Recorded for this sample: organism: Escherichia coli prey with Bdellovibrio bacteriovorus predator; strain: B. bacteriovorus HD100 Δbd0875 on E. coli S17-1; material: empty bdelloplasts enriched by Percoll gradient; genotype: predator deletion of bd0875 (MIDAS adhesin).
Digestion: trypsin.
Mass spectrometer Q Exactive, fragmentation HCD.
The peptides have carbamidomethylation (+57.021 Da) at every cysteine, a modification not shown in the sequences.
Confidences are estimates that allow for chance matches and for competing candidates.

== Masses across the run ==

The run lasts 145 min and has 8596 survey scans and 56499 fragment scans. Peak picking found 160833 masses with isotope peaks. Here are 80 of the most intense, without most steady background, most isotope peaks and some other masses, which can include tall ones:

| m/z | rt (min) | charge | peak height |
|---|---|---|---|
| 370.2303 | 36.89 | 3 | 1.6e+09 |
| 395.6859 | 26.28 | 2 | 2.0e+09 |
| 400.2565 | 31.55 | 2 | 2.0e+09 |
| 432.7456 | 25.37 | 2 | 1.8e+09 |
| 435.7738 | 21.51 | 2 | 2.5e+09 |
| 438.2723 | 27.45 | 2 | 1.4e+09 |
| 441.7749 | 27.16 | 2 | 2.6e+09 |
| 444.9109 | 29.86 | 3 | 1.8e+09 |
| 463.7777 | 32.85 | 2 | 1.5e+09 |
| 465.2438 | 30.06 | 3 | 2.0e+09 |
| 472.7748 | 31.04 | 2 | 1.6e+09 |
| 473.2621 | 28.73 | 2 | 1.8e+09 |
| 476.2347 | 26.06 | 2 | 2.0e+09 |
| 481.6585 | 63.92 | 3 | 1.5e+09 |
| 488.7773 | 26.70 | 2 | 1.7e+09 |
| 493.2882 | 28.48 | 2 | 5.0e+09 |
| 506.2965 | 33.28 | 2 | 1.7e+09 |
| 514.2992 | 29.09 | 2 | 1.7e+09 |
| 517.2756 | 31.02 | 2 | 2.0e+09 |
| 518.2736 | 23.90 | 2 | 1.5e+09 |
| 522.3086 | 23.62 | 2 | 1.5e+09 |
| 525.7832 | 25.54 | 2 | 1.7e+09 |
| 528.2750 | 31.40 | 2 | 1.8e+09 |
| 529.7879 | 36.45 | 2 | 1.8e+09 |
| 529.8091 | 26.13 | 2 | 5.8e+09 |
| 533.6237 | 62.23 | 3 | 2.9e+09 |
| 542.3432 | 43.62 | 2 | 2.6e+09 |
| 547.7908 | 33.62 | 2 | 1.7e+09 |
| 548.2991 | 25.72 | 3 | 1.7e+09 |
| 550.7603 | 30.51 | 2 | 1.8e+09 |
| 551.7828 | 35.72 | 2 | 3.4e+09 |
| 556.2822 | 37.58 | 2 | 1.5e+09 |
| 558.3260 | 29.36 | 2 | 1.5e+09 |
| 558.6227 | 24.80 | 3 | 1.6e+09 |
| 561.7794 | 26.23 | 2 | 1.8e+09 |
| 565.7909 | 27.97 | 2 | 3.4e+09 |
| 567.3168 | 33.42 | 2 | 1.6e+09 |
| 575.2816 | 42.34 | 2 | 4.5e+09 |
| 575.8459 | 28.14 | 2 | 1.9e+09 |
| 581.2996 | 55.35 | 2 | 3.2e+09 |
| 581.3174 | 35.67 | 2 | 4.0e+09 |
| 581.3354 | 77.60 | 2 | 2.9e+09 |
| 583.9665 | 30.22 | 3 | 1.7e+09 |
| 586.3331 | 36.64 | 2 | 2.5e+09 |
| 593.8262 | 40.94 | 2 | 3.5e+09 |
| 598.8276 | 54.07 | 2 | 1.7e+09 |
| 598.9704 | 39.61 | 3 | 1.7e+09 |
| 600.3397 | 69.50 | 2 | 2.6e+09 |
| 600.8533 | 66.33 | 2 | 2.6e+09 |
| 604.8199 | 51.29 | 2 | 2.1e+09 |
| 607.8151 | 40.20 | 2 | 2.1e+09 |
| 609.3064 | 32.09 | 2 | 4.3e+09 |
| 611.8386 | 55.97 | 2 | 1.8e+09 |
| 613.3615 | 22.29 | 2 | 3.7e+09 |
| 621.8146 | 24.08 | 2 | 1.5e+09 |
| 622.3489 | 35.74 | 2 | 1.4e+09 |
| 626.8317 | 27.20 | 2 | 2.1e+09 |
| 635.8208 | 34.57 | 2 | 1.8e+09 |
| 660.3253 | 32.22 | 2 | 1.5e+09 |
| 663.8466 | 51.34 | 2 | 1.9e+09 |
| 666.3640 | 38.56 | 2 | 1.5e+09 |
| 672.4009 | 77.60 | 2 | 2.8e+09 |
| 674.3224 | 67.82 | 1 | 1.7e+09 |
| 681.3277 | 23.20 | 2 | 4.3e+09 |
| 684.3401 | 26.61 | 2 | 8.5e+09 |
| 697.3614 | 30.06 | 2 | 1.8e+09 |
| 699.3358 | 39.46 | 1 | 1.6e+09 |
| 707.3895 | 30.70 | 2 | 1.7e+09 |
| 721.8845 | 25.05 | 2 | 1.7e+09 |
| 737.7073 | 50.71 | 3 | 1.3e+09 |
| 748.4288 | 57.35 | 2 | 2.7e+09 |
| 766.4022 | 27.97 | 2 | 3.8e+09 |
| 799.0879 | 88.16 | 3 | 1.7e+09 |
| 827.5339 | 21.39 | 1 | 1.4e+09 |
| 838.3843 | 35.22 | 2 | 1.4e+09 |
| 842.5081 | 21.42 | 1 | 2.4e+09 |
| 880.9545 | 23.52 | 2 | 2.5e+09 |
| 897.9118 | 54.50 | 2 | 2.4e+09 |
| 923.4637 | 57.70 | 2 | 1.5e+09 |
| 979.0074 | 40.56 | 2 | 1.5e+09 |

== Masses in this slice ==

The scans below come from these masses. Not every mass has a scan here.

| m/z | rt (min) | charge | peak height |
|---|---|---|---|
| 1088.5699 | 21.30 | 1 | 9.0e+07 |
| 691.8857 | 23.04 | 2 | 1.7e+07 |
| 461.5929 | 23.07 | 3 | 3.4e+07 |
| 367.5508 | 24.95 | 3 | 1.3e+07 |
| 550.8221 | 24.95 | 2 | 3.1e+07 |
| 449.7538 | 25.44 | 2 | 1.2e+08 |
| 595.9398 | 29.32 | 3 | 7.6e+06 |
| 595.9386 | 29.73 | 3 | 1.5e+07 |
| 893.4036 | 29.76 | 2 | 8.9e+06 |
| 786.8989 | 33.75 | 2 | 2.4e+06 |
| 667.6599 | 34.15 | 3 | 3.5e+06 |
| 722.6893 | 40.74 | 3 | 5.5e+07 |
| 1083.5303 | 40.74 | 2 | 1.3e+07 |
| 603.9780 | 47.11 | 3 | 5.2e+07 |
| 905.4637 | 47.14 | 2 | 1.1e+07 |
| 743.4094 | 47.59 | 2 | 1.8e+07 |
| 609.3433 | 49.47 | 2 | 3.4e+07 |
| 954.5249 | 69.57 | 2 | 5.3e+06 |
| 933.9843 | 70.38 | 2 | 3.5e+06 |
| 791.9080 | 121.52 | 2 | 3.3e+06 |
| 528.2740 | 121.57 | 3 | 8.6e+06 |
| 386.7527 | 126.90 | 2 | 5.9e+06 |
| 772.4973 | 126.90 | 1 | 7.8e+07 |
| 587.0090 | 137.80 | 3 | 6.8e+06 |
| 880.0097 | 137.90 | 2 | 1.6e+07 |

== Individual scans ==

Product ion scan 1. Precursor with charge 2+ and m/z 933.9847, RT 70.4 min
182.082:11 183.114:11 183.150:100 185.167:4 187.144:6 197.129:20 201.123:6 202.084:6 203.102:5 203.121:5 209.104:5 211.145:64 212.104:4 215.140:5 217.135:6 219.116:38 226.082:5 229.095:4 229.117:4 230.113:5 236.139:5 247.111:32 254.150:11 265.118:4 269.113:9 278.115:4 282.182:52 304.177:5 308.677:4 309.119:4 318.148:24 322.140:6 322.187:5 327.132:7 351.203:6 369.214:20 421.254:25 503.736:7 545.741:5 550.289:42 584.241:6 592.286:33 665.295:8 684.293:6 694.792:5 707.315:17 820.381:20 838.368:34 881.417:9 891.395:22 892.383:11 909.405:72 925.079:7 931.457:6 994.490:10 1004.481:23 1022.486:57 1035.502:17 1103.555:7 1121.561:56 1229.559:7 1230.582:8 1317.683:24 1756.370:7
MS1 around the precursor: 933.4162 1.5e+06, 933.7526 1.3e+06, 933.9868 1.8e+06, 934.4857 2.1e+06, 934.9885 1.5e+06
Identified fragments:
* 182.082 = y1 +Y
* 269.113 = y2 +S
* 550.289 = y5 +PIA
* 838.368 = b7
* 909.405 = b8 +A
* 1022.486 = b9 +I
* 1121.561 = b10 +V
* 1317.683 = b12 +PV
* 322.140 = y3-H2O
* 226.082 = b2-H2O
* 327.132 = b3-H2O
* 891.395 = b8-H2O
* 892.383 = b8-NH3
* 1004.481 = b9-H2O
* 1103.555 = b10-H2O
* 881.417 = a8
* 994.490 = a9
* 282.182 = int. PIA
* 322.187 = int. HAI
* 369.214 = int. PIAS
* 421.254 = int. VHAI
Interpretation: ENTQEVHAIVPVPIASY
Chance of being right: 90%

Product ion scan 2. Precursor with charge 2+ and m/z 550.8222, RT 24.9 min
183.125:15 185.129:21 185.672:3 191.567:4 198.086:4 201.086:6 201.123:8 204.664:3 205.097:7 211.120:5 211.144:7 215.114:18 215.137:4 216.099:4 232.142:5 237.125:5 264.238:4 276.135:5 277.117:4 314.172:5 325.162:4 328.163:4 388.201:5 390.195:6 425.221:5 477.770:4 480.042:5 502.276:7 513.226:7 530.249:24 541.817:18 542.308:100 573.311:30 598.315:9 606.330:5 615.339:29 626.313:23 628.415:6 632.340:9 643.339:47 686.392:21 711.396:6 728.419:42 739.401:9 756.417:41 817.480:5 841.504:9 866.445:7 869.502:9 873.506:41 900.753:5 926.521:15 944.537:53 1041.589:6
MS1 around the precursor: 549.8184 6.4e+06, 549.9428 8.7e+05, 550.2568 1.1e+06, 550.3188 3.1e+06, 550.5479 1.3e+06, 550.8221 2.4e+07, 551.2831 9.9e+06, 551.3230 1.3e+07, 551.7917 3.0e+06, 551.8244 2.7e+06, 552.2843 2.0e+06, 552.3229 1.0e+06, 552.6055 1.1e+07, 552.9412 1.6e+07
Identified fragments:
* 232.142 = y2 +GR
* 628.415 = y6
* 873.506 = y9 +GGM
* 944.537 = y10 +A
* 530.249 = b6
* 643.339 = b7 +L
* 756.417 = b8 +I
* 869.502 = b9 +L
* 926.521 = b10 +G
* 215.114 = y2-NH3
* 211.120 = b2-NH3
* 325.162 = b4-NH3
* 513.226 = b6-NH3
* 626.313 = b7-NH3
* 739.401 = b8-NH3
* 615.339 = a7
* 841.504 = a9
* 541.817 = precursor-H2O++
* 542.308 = precursor-NH3++
Interpretation: RAGGMGLILGR
Chance of being right: 99%

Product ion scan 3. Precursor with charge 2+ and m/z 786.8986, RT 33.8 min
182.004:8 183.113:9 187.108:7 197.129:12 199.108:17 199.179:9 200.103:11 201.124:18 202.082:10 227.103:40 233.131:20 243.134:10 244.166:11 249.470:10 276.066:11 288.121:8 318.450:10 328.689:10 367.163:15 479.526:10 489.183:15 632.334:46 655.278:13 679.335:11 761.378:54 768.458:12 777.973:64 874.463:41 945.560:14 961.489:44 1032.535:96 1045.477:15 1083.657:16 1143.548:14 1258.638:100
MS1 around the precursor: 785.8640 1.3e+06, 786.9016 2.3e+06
Identified fragments:
* 632.334 = y5
* 761.378 = y6 +E
* 874.463 = y7 +I
* 961.489 = y8 +S
* 1032.535 = y9 +A
* 1258.638 = y11 +PE
* 201.124 = b2 +IS
* 1143.548 = y10-H2O
* 183.113 = b2-H2O
* 199.108 = int. PE-CO
* 202.082 = int. SN
* 227.103 = int. PE
* 243.134 = int. IE
* 288.121 = int. EAS
Interpretation: ISNPEASIESLQER
Chance of being right: 99%

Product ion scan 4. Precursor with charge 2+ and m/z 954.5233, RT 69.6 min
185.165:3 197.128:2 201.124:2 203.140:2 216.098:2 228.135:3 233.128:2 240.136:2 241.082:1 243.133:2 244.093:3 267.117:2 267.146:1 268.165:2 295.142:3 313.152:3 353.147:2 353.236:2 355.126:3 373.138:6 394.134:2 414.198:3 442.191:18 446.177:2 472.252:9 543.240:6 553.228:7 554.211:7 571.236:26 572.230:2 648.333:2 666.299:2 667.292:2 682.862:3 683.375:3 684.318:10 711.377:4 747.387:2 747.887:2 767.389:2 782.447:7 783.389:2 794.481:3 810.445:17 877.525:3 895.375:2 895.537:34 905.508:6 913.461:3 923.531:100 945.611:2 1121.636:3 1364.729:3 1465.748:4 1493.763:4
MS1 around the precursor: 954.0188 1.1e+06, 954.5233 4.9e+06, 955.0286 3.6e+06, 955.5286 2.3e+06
Identified fragments:
* 203.140 = y2 +IA
* 711.377 = b7
* 810.445 = b8 +V
* 923.531 = b9 +I
* 1121.636 = b11 +PT
* 1364.729 = b13 +NE
* 682.862 = b13++
* 1493.763 = b14 +E
* 747.387 = b14++
* 895.537 = a9
* 216.098 = int. TN
* 243.133 = int. EL
* 244.093 = int. NE
* 268.165 = int. PAV
* 295.142 = int. PTN-H2O
* 313.152 = int. PTN
* 355.126 = int. NEE-H2O
* 373.138 = int. NEE
* 571.236 = int. PTNEE
* 684.318 = int. PTNEEL
* 747.887 = b14++ iso1
Interpretation: EGTRPAVVIPTNEELVIA
Chance of being right: 90%

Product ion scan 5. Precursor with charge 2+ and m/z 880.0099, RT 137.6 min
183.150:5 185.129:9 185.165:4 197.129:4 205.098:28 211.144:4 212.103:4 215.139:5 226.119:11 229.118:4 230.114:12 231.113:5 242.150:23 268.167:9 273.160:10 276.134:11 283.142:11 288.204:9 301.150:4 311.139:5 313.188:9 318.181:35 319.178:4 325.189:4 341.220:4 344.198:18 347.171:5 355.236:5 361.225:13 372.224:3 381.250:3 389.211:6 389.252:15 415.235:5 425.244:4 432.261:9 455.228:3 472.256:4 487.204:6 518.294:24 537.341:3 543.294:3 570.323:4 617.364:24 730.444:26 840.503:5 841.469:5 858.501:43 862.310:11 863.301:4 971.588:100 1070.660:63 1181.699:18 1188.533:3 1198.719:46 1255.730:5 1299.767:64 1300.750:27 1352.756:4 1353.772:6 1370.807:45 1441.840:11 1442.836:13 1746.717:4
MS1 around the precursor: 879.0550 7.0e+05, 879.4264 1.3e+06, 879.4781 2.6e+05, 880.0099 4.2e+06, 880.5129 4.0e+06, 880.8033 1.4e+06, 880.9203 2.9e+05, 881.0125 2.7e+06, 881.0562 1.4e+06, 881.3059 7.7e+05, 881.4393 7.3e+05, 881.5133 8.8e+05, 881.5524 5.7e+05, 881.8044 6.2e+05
Identified fragments:
* 288.204 = y2 +LR
* 389.252 = y3 +T
* 518.294 = y4 +E
* 617.364 = y5 +V
* 730.444 = y6 +L
* 858.501 = y7 +Q
* 971.588 = y8 +L
* 1070.660 = y9 +V
* 1198.719 = y10 +Q
* 1299.767 = y11 +T
* 1370.807 = y12 +A
* 1441.840 = y13 +A
* 205.098 = b2 +FG
* 318.181 = b3 +L
* 372.224 = y3-NH3
* 840.503 = y7-H2O
* 1181.699 = y10-NH3
* 1353.772 = y12-NH3
* 543.294 = b6-H2O
* 1352.756 = b13-H2O
* 185.129 = int. LA
* 197.129 = int. TL-H2O
* 212.103 = int. TQ-H2O
* 215.139 = int. TL
* 229.118 = int. VE
* 230.114 = int. TQ
* 242.150 = int. LQ
* 283.142 = int. ATQ-H2O
* 301.150 = int. ATQ
* 313.188 = int. GLAA
* 341.220 = int. QVL
* 355.236 = int. LQL
* 1442.836 = y13 iso1
Interpretation: FGLAATQVLQLVETLR
Chance of being right: 99%

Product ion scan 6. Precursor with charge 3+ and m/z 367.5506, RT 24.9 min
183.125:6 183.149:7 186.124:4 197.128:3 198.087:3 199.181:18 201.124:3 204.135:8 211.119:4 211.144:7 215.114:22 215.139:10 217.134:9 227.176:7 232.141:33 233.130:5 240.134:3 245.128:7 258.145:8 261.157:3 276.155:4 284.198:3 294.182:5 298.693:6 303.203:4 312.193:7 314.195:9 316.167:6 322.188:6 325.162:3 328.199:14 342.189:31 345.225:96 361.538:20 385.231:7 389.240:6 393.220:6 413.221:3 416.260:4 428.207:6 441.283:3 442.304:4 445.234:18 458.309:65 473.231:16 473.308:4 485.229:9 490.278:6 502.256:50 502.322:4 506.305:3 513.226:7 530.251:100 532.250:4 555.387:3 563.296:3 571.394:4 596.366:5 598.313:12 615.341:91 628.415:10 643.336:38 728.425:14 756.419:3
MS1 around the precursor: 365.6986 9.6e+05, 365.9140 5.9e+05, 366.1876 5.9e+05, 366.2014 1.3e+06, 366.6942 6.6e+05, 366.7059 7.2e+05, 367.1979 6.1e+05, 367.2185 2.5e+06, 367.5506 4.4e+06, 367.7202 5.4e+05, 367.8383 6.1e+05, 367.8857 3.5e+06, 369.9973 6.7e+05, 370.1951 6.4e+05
The same neutral mass as scan 2, at another charge and at about the same time. Recurring here: that scan's b6, b7, b8, y2 and y6.
Identified fragments:
* 232.141 = y2 +GR
* 345.225 = y3 +L
* 458.309 = y4 +I
* 571.394 = y5 +L
* 628.415 = y6 +G
* 342.189 = b4
* 473.231 = b5 +M
* 530.251 = b6 +G
* 643.336 = b7 +L
* 756.419 = b8 +I
* 215.114 = y2-NH3
* 328.199 = y3-NH3
* 441.283 = y4-NH3
* 211.119 = b2-NH3
* 325.162 = b4-NH3
* 513.226 = b6-NH3
* 314.195 = a4
* 445.234 = a5
* 502.256 = a6
* 615.341 = a7
* 728.425 = a8
* 199.181 = int. LI-CO
* 227.176 = int. LI
* 284.198 = int. GLI
Interpretation: RAGGMGLILGR
Chance of being right: 99%

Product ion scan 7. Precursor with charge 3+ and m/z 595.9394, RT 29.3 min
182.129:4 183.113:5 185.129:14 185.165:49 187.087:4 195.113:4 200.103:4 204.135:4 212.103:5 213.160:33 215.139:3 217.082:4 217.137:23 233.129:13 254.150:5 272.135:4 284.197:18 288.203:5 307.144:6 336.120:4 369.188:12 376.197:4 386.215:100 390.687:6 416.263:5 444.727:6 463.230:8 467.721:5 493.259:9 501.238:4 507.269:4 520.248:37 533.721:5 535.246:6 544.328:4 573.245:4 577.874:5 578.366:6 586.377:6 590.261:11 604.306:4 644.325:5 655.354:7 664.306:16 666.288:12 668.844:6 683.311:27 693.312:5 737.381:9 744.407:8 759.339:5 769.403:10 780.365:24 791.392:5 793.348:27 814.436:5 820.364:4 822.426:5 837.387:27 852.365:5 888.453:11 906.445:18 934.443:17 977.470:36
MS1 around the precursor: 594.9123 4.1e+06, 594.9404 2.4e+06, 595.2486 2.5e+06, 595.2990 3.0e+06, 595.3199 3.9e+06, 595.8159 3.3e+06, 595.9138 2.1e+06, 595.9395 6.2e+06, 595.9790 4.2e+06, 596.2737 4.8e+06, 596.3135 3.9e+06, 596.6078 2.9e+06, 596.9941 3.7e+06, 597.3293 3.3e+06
Identified fragments:
* 376.197 = y4
* 463.230 = y5 +S
* 520.248 = y6 +G
* 683.311 = y7 +Y
* 780.365 = y8 +P
* 390.687 = y8++
* 837.387 = y9 +G
* 934.443 = y10 +P
* 467.721 = y10++
* 535.246 = b5
* 666.288 = b6 +M
* 852.365 = b7 +W
* 820.364 = y9-NH3
* 182.129 = b2-H2O
* 183.113 = b2-NH3
* 590.261 = precursor-NH3+++
* 336.120 = int. GYD
Interpretation: KAGYDMWPGPYGSGGSR
Chance of being right: 99%

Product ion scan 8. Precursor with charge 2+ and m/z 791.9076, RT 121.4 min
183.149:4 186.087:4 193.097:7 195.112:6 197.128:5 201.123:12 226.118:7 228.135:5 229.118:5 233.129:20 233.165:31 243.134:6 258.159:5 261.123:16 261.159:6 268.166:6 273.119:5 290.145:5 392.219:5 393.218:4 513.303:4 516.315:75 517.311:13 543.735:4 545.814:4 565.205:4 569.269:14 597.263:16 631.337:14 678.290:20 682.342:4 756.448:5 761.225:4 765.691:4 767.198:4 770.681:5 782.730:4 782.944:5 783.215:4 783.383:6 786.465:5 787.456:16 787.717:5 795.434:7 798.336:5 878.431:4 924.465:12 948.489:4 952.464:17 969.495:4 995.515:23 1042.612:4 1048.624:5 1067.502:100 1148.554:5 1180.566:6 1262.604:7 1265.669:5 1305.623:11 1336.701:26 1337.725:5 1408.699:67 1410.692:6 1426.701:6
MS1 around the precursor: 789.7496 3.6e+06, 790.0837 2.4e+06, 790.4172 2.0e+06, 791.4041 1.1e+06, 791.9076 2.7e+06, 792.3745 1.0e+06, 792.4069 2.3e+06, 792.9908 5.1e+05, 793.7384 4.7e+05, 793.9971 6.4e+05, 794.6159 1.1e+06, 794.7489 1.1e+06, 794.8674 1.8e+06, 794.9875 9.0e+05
Identified fragments:
* 290.145 = y2 +DR
* 516.315 = y4 +IL
* 631.337 = y5 +D
* 261.159 = b2 +FL
* 597.263 = b5 +NAE(+21.98)
* 952.464 = b8 +IIE
* 1067.502 = b9 +D
* 1180.566 = b10 +I
* 1408.699 = b12 +LD
* 273.119 = y2-NH3
* 1305.623 = y11-NH3
* 233.165 = a2
* 569.269 = a5
* 783.383 = precursor-NH3++
* 186.087 = int. NA
* 201.123 = int. DI-CO
* 228.135 = int. LN
* 229.118 = int. DI
* 243.134 = int. IE
Interpretation: FLNAEIIEDILDR plus a sodium ion in place of a proton (+21.982 Da), site not determined
Chance of being right: 85%
Competing matches: something else [15%]

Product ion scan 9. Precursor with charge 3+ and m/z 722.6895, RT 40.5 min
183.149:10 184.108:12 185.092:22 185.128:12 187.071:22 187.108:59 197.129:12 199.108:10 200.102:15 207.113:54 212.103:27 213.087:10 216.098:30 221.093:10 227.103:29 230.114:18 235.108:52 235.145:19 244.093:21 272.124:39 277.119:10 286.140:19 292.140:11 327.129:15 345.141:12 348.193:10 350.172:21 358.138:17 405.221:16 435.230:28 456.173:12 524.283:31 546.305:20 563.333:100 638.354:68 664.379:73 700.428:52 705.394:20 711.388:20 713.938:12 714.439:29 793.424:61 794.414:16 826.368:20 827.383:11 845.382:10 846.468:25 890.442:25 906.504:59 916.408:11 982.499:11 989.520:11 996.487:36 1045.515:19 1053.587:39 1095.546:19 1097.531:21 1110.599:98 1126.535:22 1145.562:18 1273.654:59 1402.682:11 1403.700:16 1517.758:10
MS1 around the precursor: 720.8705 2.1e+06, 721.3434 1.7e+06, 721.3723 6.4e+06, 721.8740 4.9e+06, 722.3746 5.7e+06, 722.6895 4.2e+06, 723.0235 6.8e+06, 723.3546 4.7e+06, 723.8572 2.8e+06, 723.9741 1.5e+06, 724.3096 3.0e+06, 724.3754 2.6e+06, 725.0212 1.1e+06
Identified fragments:
* 563.333 = y4
* 664.379 = y5 +T
* 793.424 = y6 +E
* 906.504 = y7 +L
* 1053.587 = y8 +F
* 1110.599 = y9 +G
* 1273.654 = y10 +Y
* 1402.682 = y11 +E
* 187.108 = b2 +SV
* 350.172 = b3 +Y
* 546.305 = y4-NH3
* 327.129 = int. TNE-H2O
* 345.141 = int. TNE
Interpretation: SVYAQTNEYGFLETPYRK
Chance of being right: 99%

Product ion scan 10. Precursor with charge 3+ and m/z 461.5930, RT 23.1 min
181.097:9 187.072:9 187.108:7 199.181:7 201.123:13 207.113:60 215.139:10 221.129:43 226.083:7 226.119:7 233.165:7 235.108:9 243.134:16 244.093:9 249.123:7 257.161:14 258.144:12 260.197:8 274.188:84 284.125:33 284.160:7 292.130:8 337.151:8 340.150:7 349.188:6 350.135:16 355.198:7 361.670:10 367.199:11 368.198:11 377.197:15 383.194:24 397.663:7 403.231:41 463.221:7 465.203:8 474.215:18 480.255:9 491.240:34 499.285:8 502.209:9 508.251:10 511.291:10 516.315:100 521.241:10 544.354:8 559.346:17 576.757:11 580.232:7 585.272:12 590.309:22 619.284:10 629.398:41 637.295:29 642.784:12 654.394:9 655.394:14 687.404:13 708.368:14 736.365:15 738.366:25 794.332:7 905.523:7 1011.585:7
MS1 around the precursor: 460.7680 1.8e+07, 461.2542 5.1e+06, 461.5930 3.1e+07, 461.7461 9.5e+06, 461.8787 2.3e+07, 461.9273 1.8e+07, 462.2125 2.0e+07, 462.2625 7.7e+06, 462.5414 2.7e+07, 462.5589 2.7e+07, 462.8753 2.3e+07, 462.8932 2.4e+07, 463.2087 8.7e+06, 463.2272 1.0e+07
Identified fragments:
* 274.188 = y2 +VR
* 403.231 = y3 +E
* 516.315 = y4 +L
* 629.398 = y5 +I
* 1011.585 = y9
* 244.093 = b2 +EN
* 257.161 = y2-NH3
* 499.285 = y4-NH3
* 226.083 = b2-H2O
* 226.119 = b4-H2O++
* 508.251 = b5-H2O
* 637.295 = b6-H2O
* 736.365 = b7-H2O
* 284.125 = int. PGE
* 383.194 = int. PGEV
Interpretation: ENKPGEVILEVR
Chance of being right: 99%

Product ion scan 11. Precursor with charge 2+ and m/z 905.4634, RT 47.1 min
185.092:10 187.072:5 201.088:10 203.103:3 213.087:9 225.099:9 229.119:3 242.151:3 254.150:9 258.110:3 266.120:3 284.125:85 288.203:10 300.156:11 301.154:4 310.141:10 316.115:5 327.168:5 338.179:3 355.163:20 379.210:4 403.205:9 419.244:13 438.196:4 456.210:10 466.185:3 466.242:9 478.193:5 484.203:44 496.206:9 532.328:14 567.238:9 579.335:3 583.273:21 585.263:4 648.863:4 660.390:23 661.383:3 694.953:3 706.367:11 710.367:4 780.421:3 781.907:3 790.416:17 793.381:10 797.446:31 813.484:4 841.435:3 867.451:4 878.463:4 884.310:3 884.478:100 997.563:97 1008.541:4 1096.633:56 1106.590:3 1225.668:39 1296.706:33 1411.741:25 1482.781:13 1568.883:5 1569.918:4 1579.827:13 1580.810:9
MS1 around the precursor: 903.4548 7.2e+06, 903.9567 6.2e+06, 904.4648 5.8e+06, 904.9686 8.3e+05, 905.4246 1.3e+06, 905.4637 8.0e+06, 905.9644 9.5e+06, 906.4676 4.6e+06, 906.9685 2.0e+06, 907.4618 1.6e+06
Identified fragments:
* 288.203 = y2 +LR
* 419.244 = y3 +M
* 532.328 = y4 +L
* 660.390 = y5 +Q
* 797.446 = y6 +H
* 884.478 = y7 +S
* 997.563 = y8 +I
* 1096.633 = y9 +V
* 1225.668 = y10 +E
* 1296.706 = y11 +A
* 648.863 = y11++
* 1411.741 = y12 +D
* 706.367 = y12++
* 1482.781 = y13 +A
* 1579.827 = y14 +P
* 790.416 = y14++
* 780.421 = y6-NH3
* 867.451 = y7-NH3
* 781.907 = y14-NH3++
* 213.087 = b2-H2O
* 310.141 = b3-H2O
* 496.206 = b5-H2O
* 567.238 = b6-H2O
* 203.103 = a2
* 300.156 = a3
* 187.072 = int. AD
* 201.088 = int. AE
* 225.099 = int. SH
* 229.119 = int. EV
* 242.151 = int. QL
* 258.110 = int. ADA
* 284.125 = int. PAD
* 316.115 = int. DAE
* 355.163 = int. PADA
* 379.210 = int. HQL
* 466.242 = int. ISHQ
* 484.203 = int. PADAE
* 583.273 = int. PADAEV
Interpretation: ETPADAEVISHQLMLR
Chance of being right: 99%

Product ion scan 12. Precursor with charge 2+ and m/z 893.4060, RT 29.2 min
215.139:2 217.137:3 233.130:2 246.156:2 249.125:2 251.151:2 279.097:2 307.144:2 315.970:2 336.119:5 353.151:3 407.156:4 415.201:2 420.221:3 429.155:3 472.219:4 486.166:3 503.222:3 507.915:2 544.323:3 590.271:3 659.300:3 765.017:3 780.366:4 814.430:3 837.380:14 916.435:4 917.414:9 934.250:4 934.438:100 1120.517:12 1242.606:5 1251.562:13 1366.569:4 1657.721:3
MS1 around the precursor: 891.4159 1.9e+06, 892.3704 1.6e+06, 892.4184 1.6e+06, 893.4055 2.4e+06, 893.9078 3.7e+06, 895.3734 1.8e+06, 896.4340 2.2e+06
Same neutral mass as scan 7, at another charge and at about the same time. The peaks in common include that scan's y8, y9 and y10.
Identified fragments:
* 780.366 = y8
* 837.380 = y9 +G
* 934.438 = y10 +P
* 1120.517 = y11 +W
* 1251.562 = y12 +M
* 1366.569 = y13 +D
* 1657.721 = y16 +AGY
* 420.221 = b4
* 503.222 = y6-NH3
* 916.435 = y10-H2O
* 917.414 = y10-NH3
* 279.097 = int. YD
* 336.119 = int. GYD
* 407.156 = int. AGYD
* 415.201 = int. PGPY
* 472.219 = int. PGPYG
Interpretation: KAGYDMWPGPYGSGGSR
Chance of being right: 90%

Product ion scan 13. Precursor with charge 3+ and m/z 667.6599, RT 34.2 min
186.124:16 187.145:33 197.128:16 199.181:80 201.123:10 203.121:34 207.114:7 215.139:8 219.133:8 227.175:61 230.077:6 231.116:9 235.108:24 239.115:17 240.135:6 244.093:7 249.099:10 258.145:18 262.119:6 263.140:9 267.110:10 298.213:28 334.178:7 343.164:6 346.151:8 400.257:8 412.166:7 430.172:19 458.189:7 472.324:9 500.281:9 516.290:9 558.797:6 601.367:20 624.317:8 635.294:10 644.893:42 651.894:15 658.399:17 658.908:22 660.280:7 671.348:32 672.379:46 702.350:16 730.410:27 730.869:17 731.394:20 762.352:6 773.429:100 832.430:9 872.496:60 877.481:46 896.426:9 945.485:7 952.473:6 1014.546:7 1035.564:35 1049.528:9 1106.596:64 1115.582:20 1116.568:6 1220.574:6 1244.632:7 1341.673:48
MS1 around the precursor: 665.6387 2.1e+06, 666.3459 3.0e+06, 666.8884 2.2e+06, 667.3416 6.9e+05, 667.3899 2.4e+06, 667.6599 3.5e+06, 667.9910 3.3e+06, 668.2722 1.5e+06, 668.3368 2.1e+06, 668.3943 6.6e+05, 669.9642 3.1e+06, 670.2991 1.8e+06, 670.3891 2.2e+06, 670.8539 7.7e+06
Identified fragments:
* 472.324 = y4
* 601.367 = y5 +E
* 730.410 = y6 +E
* 877.481 = y7 +F
* 1014.546 = y8 +H
* 1115.582 = y9 +T
* 1244.632 = y10 +E
* 1341.673 = y11 +P
* 671.348 = y11++
* 231.116 = b2 +VM
* 660.280 = b5 +YEH
* 730.869 = y12-H2O++
* 203.121 = a2
* 298.213 = int. LAL
* 430.172 = int. YEH
Interpretation: VMYEHPETHFEELALR
Chance of being right: 99%

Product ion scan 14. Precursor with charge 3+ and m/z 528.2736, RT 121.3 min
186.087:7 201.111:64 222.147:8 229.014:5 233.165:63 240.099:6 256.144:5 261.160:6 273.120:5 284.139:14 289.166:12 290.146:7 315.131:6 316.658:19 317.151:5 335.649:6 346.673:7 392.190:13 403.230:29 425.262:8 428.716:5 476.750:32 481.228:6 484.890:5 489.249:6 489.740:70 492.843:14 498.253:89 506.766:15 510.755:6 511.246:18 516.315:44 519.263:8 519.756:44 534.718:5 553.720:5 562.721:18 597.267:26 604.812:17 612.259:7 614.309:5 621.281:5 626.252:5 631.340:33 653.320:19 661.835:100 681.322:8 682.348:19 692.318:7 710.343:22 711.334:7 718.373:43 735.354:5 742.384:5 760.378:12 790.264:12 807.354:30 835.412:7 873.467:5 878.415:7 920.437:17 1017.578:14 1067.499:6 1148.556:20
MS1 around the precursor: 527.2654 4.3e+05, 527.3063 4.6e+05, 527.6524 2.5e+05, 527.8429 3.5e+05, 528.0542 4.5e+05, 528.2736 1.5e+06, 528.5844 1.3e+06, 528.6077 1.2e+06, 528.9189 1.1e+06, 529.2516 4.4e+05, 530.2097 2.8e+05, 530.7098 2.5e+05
The same neutral mass as scan 8, at another charge and at about the same time. The peaks in common include scan 8's b2, b5, b9, y2, y4 and y5.
Identified fragments:
* 290.146 = y2 +DR
* 403.230 = y3 +L
* 516.315 = y4 +I
* 631.340 = y5 +D
* 760.378 = y6 +E
* 873.467 = y7 +I
* 604.812 = y10++ +AE(+21.98)I
* 661.835 = y11++ +N
* 718.373 = y12++ +L
* 261.160 = b2 +FL
* 597.267 = b5 +NAE(+21.98)
* 710.343 = b6 +I
* 1067.499 = b9 +IED
* 273.120 = y2-NH3
* 614.309 = y5-NH3
* 742.384 = y6-H2O
* 428.716 = y7-NH3++
* 653.320 = y11-NH3++
* 233.165 = a2
* 682.348 = a6
Interpretation: FLNAEIIEDILDR plus a sodium ion in place of a proton (+21.982 Da), site not determined
Chance of being right: 90%

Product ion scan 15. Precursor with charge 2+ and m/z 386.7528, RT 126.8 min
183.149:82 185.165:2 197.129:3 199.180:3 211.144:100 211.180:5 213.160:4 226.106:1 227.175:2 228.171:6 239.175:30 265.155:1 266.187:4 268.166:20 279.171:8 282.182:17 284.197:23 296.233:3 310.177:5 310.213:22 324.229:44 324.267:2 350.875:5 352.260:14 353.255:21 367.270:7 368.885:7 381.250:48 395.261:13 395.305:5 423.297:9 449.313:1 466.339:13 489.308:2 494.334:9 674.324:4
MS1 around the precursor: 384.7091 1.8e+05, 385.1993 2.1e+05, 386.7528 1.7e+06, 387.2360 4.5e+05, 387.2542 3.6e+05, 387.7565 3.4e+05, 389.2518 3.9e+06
Identified fragments:
* 279.171 = y2 +IF
* 213.160 = b2 +VL
* 310.213 = b3 +P
* 381.250 = b4 +A
* 494.334 = b5 +I
* 185.165 = a2
* 353.255 = a4
* 466.339 = a5
Interpretation: VLPAIIF
Chance of being right: 85%
Competing matches: something else [15%]

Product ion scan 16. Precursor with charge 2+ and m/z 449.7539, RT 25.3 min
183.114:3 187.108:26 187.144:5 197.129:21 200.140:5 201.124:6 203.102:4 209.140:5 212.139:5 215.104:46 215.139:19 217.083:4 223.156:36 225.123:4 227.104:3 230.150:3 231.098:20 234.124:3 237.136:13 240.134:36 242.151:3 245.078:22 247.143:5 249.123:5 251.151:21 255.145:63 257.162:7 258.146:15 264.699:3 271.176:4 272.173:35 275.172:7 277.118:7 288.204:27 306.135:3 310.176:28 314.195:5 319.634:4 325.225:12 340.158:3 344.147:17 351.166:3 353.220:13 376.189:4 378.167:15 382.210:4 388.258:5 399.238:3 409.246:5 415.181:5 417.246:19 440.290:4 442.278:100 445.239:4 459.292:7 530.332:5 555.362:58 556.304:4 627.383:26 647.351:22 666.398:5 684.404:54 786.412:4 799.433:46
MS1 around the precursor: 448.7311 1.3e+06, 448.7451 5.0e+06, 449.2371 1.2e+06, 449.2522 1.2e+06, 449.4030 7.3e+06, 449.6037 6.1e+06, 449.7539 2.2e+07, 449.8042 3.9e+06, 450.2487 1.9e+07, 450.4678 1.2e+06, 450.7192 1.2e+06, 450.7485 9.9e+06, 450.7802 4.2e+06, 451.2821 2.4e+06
Identified fragments:
* 272.173 = y2 +PR
* 442.278 = y4 +GL
* 555.362 = y5 +I
* 684.404 = y6 +E
* 799.433 = y7 +D
* 215.104 = b2 +VD
* 344.147 = b3 +E
* 255.145 = y2-NH3
* 666.398 = y6-H2O
* 187.108 = a2
* 217.083 = int. DE-CO
* 245.078 = int. DE
* 415.181 = int. DEIG
Interpretation: VDEIGLPR
Chance of being right: 99%

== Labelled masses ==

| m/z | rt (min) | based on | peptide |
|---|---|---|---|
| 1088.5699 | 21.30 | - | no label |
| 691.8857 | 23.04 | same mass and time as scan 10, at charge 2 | ENKPGEVILEVR |
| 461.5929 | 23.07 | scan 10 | ENKPGEVILEVR |
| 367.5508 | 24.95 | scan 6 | RAGGMGLILGR |
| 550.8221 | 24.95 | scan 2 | RAGGMGLILGR |
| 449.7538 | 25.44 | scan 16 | VDEIGLPR |
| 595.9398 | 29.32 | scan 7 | KAGYDMWPGPYGSGGSR |
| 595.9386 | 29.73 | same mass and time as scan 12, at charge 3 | KAGYDMWPGPYGSGGSR |
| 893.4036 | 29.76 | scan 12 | KAGYDMWPGPYGSGGSR |
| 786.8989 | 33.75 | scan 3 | ISNPEASIESLQER |
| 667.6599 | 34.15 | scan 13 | VMYEHPETHFEELALR |
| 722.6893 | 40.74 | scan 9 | SVYAQTNEYGFLETPYRK |
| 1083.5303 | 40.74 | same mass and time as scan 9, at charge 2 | SVYAQTNEYGFLETPYRK |
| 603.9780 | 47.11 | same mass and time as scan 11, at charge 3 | ETPADAEVISHQLMLR |
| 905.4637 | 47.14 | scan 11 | ETPADAEVISHQLMLR |
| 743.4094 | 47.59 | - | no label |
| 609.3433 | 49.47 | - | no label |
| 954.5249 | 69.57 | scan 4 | EGTRPAVVIPTNEELVIA |
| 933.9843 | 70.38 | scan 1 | ENTQEVHAIVPVPIASY |
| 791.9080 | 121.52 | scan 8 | FLNAEIIEDILDR plus a sodium ion in place of a proton (+21.982 Da), site not determined |
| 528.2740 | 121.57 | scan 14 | FLNAEIIEDILDR plus a sodium ion in place of a proton (+21.982 Da), site not determined |
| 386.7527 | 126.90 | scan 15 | VLPAIIF |
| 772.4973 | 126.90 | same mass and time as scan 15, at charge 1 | VLPAIIF |
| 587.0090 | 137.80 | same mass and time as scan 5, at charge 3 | FGLAATQVLQLVETLR |
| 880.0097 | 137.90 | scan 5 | FGLAATQVLQLVETLR |